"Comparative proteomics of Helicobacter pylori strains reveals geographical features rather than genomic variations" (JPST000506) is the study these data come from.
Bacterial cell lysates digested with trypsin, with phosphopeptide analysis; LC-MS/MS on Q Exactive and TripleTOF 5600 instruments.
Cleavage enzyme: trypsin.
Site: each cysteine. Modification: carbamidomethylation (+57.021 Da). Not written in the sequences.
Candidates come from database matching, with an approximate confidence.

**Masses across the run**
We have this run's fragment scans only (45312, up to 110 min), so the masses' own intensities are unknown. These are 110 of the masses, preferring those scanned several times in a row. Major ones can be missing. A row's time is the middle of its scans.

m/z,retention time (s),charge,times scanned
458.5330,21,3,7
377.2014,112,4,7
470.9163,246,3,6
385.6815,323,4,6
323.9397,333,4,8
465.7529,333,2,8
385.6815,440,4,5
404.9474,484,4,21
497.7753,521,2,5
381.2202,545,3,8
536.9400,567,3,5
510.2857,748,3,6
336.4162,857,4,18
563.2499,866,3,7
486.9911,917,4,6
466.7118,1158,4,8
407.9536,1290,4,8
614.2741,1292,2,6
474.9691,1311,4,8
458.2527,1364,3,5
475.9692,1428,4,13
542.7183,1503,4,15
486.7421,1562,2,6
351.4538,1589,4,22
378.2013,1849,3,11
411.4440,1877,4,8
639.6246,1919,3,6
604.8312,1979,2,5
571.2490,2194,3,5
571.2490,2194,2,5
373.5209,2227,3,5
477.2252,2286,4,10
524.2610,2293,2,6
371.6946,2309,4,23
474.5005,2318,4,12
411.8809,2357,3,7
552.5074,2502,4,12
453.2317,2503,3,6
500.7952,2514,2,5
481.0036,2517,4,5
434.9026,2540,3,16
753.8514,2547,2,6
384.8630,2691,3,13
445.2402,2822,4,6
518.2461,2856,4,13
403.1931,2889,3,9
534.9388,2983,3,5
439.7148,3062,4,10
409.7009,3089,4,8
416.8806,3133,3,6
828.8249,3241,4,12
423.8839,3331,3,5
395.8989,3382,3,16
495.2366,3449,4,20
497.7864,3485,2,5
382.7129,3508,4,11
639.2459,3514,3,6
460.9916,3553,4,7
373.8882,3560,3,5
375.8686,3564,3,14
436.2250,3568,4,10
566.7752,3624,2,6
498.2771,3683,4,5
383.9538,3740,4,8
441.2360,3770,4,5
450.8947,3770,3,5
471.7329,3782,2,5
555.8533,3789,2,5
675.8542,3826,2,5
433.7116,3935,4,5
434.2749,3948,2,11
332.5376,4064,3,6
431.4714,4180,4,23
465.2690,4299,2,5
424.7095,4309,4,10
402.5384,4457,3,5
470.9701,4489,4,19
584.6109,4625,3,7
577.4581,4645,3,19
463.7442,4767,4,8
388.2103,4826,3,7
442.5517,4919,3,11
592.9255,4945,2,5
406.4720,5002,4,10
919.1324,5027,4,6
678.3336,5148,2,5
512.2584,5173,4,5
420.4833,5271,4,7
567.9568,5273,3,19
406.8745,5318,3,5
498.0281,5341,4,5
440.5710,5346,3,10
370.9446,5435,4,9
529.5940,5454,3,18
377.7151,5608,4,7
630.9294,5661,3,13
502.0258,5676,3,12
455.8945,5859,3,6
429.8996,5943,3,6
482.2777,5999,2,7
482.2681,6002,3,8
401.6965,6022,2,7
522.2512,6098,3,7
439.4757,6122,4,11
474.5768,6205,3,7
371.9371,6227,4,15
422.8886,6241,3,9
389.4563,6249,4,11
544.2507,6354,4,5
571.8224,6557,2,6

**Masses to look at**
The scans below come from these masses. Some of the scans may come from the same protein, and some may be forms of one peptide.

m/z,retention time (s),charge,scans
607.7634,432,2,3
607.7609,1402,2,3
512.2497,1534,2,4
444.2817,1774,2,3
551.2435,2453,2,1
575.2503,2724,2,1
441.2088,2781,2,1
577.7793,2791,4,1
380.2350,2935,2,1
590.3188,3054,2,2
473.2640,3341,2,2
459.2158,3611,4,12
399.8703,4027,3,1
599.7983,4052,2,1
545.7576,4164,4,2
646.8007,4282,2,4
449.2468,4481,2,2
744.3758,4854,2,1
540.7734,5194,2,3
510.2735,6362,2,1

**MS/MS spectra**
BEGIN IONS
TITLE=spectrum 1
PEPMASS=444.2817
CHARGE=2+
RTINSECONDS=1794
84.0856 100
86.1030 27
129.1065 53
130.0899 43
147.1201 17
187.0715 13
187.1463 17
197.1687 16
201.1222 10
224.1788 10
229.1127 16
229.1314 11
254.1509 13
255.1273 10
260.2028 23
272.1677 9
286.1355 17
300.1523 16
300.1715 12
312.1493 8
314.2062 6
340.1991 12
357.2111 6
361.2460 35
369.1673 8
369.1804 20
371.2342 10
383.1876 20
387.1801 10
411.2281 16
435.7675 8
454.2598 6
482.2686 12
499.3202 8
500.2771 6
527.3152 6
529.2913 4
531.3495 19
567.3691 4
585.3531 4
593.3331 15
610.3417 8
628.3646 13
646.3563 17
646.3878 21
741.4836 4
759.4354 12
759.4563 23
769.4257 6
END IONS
Ions assigned:
361.25 y3
531.35 y5
646.39 y6
759.46 y7
357.21 b3
527.32 b5
628.36 b6
371.23 b7 2+
224.18 b2-H2O
411.23 b4-NH3
499.32 a5
435.77 p-NH3 2+
300.15 int LDA
314.21 int VTL
Peptide matches:
1. KLDAVTLK (confidence 98%)

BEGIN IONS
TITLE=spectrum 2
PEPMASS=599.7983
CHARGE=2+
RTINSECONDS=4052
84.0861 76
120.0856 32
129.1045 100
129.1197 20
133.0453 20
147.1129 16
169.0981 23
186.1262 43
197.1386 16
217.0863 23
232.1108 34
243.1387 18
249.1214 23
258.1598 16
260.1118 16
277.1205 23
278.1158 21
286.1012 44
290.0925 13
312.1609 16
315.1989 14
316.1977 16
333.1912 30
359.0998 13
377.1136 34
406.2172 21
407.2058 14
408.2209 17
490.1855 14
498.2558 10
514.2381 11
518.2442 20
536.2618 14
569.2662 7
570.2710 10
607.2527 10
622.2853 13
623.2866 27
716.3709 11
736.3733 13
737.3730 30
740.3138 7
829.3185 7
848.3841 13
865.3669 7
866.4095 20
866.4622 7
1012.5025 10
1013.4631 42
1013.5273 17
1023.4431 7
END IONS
Ions assigned:
147.11 y1
736.37 y6
186.13 b2
333.19 b3
866.41 b7
129.10 y1-H2O
169.10 b2-NH3
848.38 b7-H2O
737.37 y6 13C
Peptide matches:
1. KGFEEFQANK as its M+1 isotope (confidence 60%)

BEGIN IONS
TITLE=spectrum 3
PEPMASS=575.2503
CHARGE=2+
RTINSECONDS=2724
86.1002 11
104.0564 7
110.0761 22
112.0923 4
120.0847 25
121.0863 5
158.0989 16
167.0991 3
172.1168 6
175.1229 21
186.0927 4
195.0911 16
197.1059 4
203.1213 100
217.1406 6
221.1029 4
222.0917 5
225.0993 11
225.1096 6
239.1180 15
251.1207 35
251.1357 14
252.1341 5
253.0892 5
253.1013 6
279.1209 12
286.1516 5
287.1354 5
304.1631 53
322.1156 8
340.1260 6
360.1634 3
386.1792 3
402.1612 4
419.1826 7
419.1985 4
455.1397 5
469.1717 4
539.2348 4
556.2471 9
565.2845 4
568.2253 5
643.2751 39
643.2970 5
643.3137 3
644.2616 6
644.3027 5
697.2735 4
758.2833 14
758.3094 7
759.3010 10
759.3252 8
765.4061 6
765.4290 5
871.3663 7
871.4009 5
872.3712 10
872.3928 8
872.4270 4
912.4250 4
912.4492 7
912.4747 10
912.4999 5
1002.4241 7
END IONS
Ions assigned:
304.16 y2
419.18 y3
556.25 y4
643.28 y5
758.31 y6
871.40 y7
1002.42 y8
279.12 b2
286.15 y2-H2O
287.14 y2-NH3
402.16 y3-NH3
251.12 a2
322.12 int DSH-H2O
340.13 int DSH
469.17 int SHDE
Peptide matches:
1. FMIDSHDER (confidence 99%)

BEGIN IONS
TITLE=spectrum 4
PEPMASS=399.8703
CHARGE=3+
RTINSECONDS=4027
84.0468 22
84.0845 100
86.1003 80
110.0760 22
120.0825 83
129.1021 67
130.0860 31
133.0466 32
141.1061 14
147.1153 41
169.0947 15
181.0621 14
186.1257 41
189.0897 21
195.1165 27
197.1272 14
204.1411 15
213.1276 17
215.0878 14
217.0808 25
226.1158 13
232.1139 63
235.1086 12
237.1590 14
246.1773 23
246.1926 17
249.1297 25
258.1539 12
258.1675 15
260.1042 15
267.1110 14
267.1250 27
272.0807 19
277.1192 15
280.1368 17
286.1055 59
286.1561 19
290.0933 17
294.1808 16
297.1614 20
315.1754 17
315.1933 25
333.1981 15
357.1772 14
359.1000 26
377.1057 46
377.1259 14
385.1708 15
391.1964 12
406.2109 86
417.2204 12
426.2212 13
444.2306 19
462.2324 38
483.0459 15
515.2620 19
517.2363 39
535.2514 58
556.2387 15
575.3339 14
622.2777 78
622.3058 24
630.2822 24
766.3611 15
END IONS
Ions assigned:
147.12 y1
246.18 y2
406.21 y3
535.25 y4
622.28 y5
186.13 b2
333.20 b3
462.23 b4
129.10 y1-H2O
130.09 y1-NH3
517.24 y4-H2O
169.09 b2-NH3
315.18 b3-H2O
444.23 b4-H2O
120.08 imm(F)
Peptide matches:
1. GKFEISECVK as its M+1 isotope (confidence 90%)

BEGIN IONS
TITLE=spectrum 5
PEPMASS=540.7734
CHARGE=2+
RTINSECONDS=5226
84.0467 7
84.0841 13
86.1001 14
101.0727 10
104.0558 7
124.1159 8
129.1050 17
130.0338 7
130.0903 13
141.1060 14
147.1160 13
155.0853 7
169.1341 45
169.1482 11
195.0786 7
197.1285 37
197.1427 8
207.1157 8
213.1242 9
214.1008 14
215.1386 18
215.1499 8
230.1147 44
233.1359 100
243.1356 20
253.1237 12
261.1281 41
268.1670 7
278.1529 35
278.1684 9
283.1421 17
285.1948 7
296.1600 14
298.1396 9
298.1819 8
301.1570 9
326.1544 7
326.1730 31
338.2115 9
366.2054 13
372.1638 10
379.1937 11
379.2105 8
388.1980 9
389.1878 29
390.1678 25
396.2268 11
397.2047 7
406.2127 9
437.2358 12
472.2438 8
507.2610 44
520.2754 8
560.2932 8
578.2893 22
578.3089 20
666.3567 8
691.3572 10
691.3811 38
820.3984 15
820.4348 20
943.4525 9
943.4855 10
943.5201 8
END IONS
Ions assigned:
278.15 y2
406.21 y3
507.26 y4
578.29 y5
691.38 y6
820.43 y7
261.13 b2
390.17 b3
389.19 y3-NH3
560.29 y5-H2O
197.13 b2-CH4SO
326.17 b3-CH4SO
372.16 b3-H2O
233.14 a2
Peptide matches:
1. M(ox)LELATQMK (confidence 75%)

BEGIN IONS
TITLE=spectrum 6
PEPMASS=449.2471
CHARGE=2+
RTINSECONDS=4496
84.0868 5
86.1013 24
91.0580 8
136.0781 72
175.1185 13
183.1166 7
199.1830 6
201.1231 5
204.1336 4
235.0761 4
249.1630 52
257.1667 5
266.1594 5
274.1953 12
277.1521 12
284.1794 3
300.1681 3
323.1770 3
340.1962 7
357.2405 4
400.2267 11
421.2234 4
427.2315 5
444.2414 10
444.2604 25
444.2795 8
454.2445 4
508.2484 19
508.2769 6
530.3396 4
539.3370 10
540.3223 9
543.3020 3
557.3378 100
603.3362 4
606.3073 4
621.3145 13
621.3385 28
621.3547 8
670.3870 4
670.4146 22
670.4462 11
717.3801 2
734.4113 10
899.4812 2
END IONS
Ions assigned:
175.12 y1
421.22 y3
508.25 y4
621.34 y5
734.41 y6
277.15 b2
557.34 y5-CH4SO
603.34 y5-H2O
717.38 y6-NH3
606.31 b5-H2O
249.16 a2
136.08 imm(Y)
Peptide matches:
1. YLISM(ox)VR (confidence 99%)

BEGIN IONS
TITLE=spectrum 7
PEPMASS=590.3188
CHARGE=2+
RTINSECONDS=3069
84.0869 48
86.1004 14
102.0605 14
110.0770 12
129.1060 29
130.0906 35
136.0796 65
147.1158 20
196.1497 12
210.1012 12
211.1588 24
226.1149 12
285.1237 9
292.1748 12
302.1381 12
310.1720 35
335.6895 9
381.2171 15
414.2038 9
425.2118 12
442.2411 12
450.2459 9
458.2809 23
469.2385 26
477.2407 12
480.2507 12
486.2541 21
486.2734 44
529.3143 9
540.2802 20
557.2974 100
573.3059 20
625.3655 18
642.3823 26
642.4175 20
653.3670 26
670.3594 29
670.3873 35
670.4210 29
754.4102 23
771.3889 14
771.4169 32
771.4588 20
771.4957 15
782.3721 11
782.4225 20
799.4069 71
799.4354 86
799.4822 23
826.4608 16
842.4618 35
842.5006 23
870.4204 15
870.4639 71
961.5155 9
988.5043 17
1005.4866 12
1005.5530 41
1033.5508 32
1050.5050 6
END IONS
Ions assigned:
310.17 y2
381.22 y3
486.27 b4
557.30 b5
670.39 b6
799.44 b7
870.46 b8
1033.55 b9
469.24 b4-NH3
540.28 b5-NH3
653.37 b6-NH3
529.31 a5
302.14 int TEA
Peptide matches:
1. RVTEALEAYK (confidence 99%)

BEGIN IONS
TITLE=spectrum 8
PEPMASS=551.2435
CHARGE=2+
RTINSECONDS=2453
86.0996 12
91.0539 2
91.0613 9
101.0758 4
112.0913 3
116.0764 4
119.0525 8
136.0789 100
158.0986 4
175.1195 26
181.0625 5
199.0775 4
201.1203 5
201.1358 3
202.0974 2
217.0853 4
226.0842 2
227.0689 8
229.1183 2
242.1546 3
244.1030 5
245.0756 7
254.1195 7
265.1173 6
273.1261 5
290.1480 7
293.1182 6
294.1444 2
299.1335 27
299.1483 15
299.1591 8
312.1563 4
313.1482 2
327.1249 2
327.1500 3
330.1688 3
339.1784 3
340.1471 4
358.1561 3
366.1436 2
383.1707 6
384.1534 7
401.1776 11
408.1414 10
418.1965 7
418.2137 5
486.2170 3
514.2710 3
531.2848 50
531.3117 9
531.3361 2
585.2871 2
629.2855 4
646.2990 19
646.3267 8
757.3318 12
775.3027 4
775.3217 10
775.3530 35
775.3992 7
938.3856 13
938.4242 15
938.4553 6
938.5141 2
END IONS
Ions assigned:
175.12 y1
290.15 y2
418.20 y3
531.28 y4
646.33 y5
775.35 y6
938.42 y7
401.18 y3-NH3
514.27 y4-NH3
629.29 y5-NH3
299.13 a2
408.14 int YED
486.22 int EDIQ
Peptide matches:
1. YYEDIQDR (confidence 99%)

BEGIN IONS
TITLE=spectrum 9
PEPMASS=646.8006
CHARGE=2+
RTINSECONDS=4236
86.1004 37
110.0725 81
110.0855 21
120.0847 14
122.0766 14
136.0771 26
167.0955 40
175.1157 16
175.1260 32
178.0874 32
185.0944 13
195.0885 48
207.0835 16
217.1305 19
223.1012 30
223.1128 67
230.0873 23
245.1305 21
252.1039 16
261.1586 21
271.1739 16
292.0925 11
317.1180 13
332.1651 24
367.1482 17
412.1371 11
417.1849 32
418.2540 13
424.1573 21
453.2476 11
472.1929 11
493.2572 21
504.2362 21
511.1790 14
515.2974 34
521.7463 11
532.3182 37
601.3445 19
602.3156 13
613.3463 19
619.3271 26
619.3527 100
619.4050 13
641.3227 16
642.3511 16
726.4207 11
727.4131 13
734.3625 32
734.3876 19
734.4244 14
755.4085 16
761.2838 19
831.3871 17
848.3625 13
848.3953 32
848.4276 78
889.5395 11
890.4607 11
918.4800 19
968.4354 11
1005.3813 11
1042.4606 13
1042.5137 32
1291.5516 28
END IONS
Ions assigned:
175.12 y1
532.32 y4
619.35 y5
734.39 y6
848.43 y7
1042.51 y9
761.28 b7
271.17 y2-NH3
515.30 y4-NH3
601.34 y5-H2O
831.39 y7-NH3
424.16 int GHND
472.19 int YGHN
110.07 imm(H)
136.08 imm(Y)
Peptide matches:
1. SYGHNDSPFLR (confidence 99%)

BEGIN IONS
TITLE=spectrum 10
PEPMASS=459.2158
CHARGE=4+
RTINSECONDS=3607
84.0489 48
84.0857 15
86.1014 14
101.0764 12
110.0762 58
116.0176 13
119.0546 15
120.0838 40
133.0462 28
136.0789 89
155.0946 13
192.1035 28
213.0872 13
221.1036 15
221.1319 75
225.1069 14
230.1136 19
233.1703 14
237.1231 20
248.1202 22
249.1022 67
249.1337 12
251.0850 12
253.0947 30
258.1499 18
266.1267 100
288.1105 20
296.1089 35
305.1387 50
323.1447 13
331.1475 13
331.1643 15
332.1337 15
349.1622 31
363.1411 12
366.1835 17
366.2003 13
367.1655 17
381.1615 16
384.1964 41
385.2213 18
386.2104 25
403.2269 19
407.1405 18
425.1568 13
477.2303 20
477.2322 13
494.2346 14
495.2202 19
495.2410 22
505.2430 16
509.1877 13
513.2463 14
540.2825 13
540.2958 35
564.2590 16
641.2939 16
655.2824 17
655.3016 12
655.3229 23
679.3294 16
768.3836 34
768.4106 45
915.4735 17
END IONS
Ions assigned:
403.23 y3
540.28 y4
655.32 y5
768.41 y6
915.47 y7
266.13 b2
367.17 b3
248.12 b4 2+
258.15 y2-NH3
385.22 y3-H2O
386.21 y3-NH3
249.10 b2-NH3
349.16 b3-H2O
494.23 int LDHQ
513.25 int FLDH
Peptide matches:
1. HQTQCYTFLDHQQK (confidence 99%)

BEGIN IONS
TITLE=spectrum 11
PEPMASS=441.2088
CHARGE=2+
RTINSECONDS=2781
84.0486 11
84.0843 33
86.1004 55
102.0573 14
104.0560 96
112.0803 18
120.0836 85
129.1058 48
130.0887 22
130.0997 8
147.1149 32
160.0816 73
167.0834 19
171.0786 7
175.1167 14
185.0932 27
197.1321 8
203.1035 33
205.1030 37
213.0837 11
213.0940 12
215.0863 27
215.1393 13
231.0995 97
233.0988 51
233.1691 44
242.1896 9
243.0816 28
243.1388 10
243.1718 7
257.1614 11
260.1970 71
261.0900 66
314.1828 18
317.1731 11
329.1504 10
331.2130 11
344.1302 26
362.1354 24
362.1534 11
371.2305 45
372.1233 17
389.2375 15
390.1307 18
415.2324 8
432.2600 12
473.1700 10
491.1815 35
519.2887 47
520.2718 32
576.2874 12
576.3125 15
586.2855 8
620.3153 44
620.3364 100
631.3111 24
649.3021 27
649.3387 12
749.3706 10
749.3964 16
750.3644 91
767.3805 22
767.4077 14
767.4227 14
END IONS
Ions assigned:
147.11 y1
260.20 y2
389.24 y3
520.27 y4
750.36 y6
233.10 b2
362.14 b3
130.09 y1-NH3
243.17 y2-NH3
371.23 y3-H2O
631.31 y5-H2O
215.09 b2-H2O
344.13 b3-H2O
205.10 a2
372.12 int EME-H2O
390.13 int EME
491.18 int TEME
Peptide matches:
1. MTEMELK (confidence 99%)

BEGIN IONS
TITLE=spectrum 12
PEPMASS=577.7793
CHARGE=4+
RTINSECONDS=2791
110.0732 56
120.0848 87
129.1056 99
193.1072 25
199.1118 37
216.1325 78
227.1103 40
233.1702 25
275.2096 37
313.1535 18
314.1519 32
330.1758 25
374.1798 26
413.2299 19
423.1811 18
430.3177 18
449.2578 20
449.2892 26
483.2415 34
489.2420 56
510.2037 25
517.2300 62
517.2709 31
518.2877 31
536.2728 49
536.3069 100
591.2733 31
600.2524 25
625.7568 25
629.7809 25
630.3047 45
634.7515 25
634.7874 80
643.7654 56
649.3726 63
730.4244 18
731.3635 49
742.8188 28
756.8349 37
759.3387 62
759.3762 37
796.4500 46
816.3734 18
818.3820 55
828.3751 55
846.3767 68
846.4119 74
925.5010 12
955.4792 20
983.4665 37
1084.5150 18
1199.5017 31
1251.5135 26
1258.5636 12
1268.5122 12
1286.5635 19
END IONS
Ions assigned:
275.21 y2
536.31 y5
796.45 y7
925.50 y8
517.23 b5
759.38 b7
846.41 b8
983.47 b9
1084.52 b10
1286.56 b12
756.83 b14 2+
216.13 y4-H2O 2+
518.29 y5-H2O
227.11 b2-NH3
314.15 b3-NH3
828.38 b8-H2O
591.27 b11-H2O 2+
634.79 b12-H2O 2+
489.24 a5
110.07 imm(H)
Peptide matches:
1. RSSGELESHTDSPEFISSSKK (confidence 99%)

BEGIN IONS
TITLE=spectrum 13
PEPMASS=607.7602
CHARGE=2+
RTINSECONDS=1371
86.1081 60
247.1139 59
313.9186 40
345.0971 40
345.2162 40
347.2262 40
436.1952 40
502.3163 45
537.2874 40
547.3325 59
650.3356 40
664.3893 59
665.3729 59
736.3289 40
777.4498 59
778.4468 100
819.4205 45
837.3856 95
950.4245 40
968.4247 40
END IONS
Ions assigned:
347.23 y3
736.33 y6
837.39 y7
968.42 y8
247.11 b2
950.42 y8-H2O
Peptide matches:
1. VM(ox)MTNCDSIK (confidence 90%)

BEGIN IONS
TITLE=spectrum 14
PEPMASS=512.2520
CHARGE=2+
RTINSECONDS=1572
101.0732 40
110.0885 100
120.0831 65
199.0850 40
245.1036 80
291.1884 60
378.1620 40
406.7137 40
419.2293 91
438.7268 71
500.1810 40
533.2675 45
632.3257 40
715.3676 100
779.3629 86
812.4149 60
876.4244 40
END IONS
Ions assigned:
419.23 y4
533.27 y5
632.33 y6
779.36 y7
876.42 y8
120.08 imm(F)
Peptide matches:
1. FPM(ox)VNQGSK (confidence 99%)

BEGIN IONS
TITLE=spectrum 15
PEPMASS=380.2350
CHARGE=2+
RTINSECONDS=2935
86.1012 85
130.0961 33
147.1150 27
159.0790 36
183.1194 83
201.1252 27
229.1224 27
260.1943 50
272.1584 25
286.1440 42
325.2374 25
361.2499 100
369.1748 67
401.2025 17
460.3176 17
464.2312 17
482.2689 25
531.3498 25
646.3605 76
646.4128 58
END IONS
Relative to scan 1, the neutral mass is about 128.09 Da lighter. The peaks in common include scan 1's y3 and y5. Shifted by that mass: scan 1's b3 to 229.12 (b2 here).
Ions assigned:
147.12 y1
260.19 y2
361.25 y3
460.32 y4
531.35 y5
229.12 b2
482.27 b5-H2O
201.13 a2
272.16 a3
286.14 int DAV
Peptide matches:
1. LDAVTLK (confidence 98%)

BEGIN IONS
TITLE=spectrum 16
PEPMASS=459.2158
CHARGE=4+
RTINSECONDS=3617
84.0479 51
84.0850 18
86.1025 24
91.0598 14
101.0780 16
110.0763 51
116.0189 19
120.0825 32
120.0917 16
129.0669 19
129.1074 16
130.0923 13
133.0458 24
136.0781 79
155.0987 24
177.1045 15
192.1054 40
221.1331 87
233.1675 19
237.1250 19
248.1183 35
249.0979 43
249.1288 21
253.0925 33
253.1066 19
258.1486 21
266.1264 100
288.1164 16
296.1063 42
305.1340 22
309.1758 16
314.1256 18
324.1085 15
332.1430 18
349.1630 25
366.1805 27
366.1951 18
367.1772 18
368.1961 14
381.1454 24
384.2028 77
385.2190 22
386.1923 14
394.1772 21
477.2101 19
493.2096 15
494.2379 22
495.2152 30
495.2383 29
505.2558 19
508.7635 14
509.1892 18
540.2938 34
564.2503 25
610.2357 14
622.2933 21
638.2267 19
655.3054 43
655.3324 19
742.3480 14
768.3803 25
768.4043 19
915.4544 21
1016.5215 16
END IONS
The same precursor as scan 10 and at about the same time. Shared peaks include that scan's b2, b4 2+, y4, y6 and y7.
Ions assigned:
540.29 y4
655.31 y5
768.40 y6
915.45 y7
1016.52 y8
508.76 y8 2+
266.13 b2
367.18 b3
495.24 b4
248.12 b4 2+
258.15 y2-NH3
385.22 y3-H2O
249.10 b2-NH3
349.16 b3-H2O
638.23 b5-NH3
366.18 int LDH
494.24 int LDHQ
120.08 imm(F)
136.08 imm(Y)
Peptide matches:
1. HQTQCYTFLDHQQK (confidence 85%)

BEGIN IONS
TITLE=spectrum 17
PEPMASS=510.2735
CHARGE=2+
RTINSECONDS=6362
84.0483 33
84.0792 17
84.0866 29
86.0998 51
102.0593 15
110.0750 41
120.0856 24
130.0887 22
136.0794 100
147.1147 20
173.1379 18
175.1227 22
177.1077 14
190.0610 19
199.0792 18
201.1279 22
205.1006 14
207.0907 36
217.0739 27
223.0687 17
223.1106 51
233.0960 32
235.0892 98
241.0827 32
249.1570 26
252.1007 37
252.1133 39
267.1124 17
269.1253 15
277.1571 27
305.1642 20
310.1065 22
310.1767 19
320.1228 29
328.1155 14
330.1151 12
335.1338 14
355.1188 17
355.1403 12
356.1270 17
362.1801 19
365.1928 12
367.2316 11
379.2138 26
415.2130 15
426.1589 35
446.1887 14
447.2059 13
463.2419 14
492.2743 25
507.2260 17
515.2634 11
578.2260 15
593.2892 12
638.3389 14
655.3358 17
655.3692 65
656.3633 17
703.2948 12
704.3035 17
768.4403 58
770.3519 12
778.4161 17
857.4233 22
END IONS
Ions assigned:
175.12 y1
379.21 y3
655.37 y5
768.44 y6
252.11 b2
365.19 b3
305.16 y2-NH3
362.18 y3-NH3
638.34 y5-NH3
235.09 b2-NH3
86.10 imm(L/I)
110.08 imm(H)
136.08 imm(Y)
Peptide matches:
1. NHIYLGFR (confidence 85%)

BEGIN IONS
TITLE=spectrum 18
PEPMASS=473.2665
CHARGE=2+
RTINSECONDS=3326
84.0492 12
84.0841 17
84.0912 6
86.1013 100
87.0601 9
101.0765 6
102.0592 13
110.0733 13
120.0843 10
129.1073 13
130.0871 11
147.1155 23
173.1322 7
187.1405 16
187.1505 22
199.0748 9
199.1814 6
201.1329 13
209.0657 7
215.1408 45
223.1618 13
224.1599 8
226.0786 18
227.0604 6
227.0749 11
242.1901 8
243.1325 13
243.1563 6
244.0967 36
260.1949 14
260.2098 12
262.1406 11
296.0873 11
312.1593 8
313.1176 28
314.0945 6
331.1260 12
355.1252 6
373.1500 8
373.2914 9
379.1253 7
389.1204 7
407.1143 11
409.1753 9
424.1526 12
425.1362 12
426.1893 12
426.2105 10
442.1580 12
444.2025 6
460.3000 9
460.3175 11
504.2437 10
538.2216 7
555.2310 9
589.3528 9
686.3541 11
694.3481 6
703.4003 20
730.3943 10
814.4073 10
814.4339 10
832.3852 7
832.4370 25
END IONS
Ions assigned:
147.12 y1
260.19 y2
460.32 y4
589.35 y5
703.40 y6
832.44 y7
243.13 b2
130.09 y1-NH3
814.43 y7-H2O
555.23 b5-H2O
215.14 a2
331.13 int NES
Peptide matches:
1. LENESLLK (confidence 90%)

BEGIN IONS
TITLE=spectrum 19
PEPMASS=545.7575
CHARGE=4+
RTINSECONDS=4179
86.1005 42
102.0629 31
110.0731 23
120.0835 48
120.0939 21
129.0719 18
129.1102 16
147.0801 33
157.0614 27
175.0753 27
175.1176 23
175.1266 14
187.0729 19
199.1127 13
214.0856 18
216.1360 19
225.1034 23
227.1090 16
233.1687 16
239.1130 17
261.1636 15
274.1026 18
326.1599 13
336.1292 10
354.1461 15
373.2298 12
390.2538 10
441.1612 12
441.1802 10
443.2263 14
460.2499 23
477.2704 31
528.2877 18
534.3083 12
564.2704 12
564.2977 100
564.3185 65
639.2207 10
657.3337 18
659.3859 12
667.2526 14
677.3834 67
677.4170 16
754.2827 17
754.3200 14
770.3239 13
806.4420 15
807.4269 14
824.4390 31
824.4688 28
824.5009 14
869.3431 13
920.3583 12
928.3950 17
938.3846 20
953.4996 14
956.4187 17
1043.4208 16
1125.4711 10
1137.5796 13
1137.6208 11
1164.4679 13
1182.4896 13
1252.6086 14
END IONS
Ions assigned:
175.12 y1
477.27 y4
677.38 y6
953.50 y8
1137.58 y10
1252.61 y11
928.40 b9
1043.42 b10
460.25 y4-NH3
659.39 y6-H2O
806.44 y7-H2O
807.43 y7-NH3
157.06 b2-H2O
274.10 int SGE
110.07 imm(H)
Peptide matches:
1. SSGELESHTDSPEFISSSKR (confidence 90%)

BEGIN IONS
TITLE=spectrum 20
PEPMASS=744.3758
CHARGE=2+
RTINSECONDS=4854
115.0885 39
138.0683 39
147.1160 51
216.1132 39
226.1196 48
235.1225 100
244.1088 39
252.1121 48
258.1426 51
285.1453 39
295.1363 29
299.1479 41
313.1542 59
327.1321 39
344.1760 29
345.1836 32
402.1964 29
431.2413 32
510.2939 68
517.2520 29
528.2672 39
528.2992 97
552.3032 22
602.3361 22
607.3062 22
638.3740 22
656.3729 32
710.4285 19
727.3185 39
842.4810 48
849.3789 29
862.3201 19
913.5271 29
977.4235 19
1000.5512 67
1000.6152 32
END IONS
Ions assigned:
431.24 y3
528.30 y4
842.48 y7
913.53 y8
1000.55 y9
Peptide matches:
1. FDPQSAVSKPHFK (confidence 90%)

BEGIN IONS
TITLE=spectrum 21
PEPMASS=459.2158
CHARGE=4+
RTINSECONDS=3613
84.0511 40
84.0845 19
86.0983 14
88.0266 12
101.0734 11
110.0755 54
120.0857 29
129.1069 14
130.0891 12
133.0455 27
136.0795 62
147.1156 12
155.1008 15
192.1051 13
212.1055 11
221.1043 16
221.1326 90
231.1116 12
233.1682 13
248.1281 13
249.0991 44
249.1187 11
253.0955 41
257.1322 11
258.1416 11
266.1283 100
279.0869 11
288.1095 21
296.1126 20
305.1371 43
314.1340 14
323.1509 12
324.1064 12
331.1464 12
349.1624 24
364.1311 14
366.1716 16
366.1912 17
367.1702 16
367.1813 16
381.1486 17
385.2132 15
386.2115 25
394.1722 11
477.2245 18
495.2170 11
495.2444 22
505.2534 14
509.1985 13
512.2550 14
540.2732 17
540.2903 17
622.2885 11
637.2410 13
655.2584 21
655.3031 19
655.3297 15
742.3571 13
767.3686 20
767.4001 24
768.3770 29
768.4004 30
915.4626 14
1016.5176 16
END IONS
The same precursor as scan 10 and at about the same time. Shared peaks include scan 10's b2, b3, y4, y6 and y7.
Ions assigned:
147.12 y1
540.29 y4
655.30 y5
768.40 y6
915.46 y7
1016.52 y8
266.13 b2
367.17 b3
655.26 b5
258.14 y2-NH3
249.10 b2-NH3
349.16 b3-H2O
477.22 b4-H2O
637.24 b5-H2O
86.10 imm(L/I)
Peptide matches:
1. HQTQCYTFLDHQQK (confidence 90%)

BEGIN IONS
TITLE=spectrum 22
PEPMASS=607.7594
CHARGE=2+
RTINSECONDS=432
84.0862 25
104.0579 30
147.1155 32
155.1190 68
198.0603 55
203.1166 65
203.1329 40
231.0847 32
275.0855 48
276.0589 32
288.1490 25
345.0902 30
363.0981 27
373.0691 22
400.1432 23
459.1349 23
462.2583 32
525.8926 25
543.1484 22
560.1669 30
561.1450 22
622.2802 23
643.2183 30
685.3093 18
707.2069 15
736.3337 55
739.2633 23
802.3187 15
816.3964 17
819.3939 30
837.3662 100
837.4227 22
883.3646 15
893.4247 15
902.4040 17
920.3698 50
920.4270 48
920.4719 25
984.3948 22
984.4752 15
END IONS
Ions assigned:
147.12 y1
462.26 y4
622.28 y5
736.33 y6
837.37 y7
984.39 y8
363.10 int CDS
Peptide matches:
1. VMM(ox)TNCDSIK (confidence 98%)

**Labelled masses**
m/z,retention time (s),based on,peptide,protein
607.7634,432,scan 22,VMM(ox)TNCDSIK,Transglycosylase SLT domain-containing protein (A0ABD7CCM2)
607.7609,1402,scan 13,VM(ox)MTNCDSIK,Transglycosylase SLT domain-containing protein (A0ABD7CCM2)
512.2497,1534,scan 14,FPM(ox)VNQGSK,Outer membrane beta-barrel protein (A0A1A9GTB0)
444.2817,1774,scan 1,KLDAVTLK,Sodium:calcium antiporter (A0AB74KNT2)
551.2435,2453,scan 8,YYEDIQDR,a variant or close relative of Transglycosylase SLT domain-containing protein (A0ABD7CCM2)
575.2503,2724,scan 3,FMIDSHDER,frdB
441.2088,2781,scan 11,MTEMELK,DNA primase small subunit domain protein (A0A377RL45)
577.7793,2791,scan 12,RSSGELESHTDSPEFISSSKK,a variant or close relative of Sodium:calcium antiporter (A0AB74KNT2)
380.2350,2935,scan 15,LDAVTLK,Sodium:calcium antiporter (A0AB74KNT2)
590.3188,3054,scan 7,RVTEALEAYK,ribB
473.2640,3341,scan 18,LENESLLK,ribB
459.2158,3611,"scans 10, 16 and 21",HQTQCYTFLDHQQK,ribB
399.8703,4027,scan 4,GKFEISECVK as its M+1 isotope,htpG
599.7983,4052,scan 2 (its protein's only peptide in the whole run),KGFEEFQANK as its M+1 isotope (uncertain),"queC, if the peptide is right (rests on one peptide)"
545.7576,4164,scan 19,SSGELESHTDSPEFISSSKR,Sodium:calcium antiporter (A0AB74KNT2)
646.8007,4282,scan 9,SYGHNDSPFLR,Transglycosylase SLT domain-containing protein (A0ABD7CCM2)
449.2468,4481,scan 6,YLISM(ox)VR,Sodium:calcium antiporter (A0AB74KNT2)
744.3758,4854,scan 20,FDPQSAVSKPHFK,frdB
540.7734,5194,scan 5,M(ox)LELATQMK (uncertain),-
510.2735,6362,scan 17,NHIYLGFR,Outer membrane beta-barrel protein (A0AAW8XEM5)

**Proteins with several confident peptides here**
- Scans 1, 6, 12, 15 and 19: 5 peptides of Sodium:calcium antiporter (EGM89_04000, A0AB74KNT2) or of its close relatives.
- Scans 3 and 20: 2 peptides of Fumarate reductase iron-sulfur subunit (frdB, A0A0B2EXE0). These scans cover residues 15-27 and 185-193 of its 245 residues.
- Scans 7, 10, 16, 18 and 21: 3 peptides of 3,4-dihydroxy-2-butanone 4-phosphate synthase (ribB, A0A7K1P0M6). These scans cover residues 5-14, 201-208 and 220-233 of its 344 residues.
- Scans 8, 9, 13 and 22: 3 peptides of Transglycosylase SLT domain-containing protein (HGK51_04745, A0ABD7CCM2) or of its close relatives.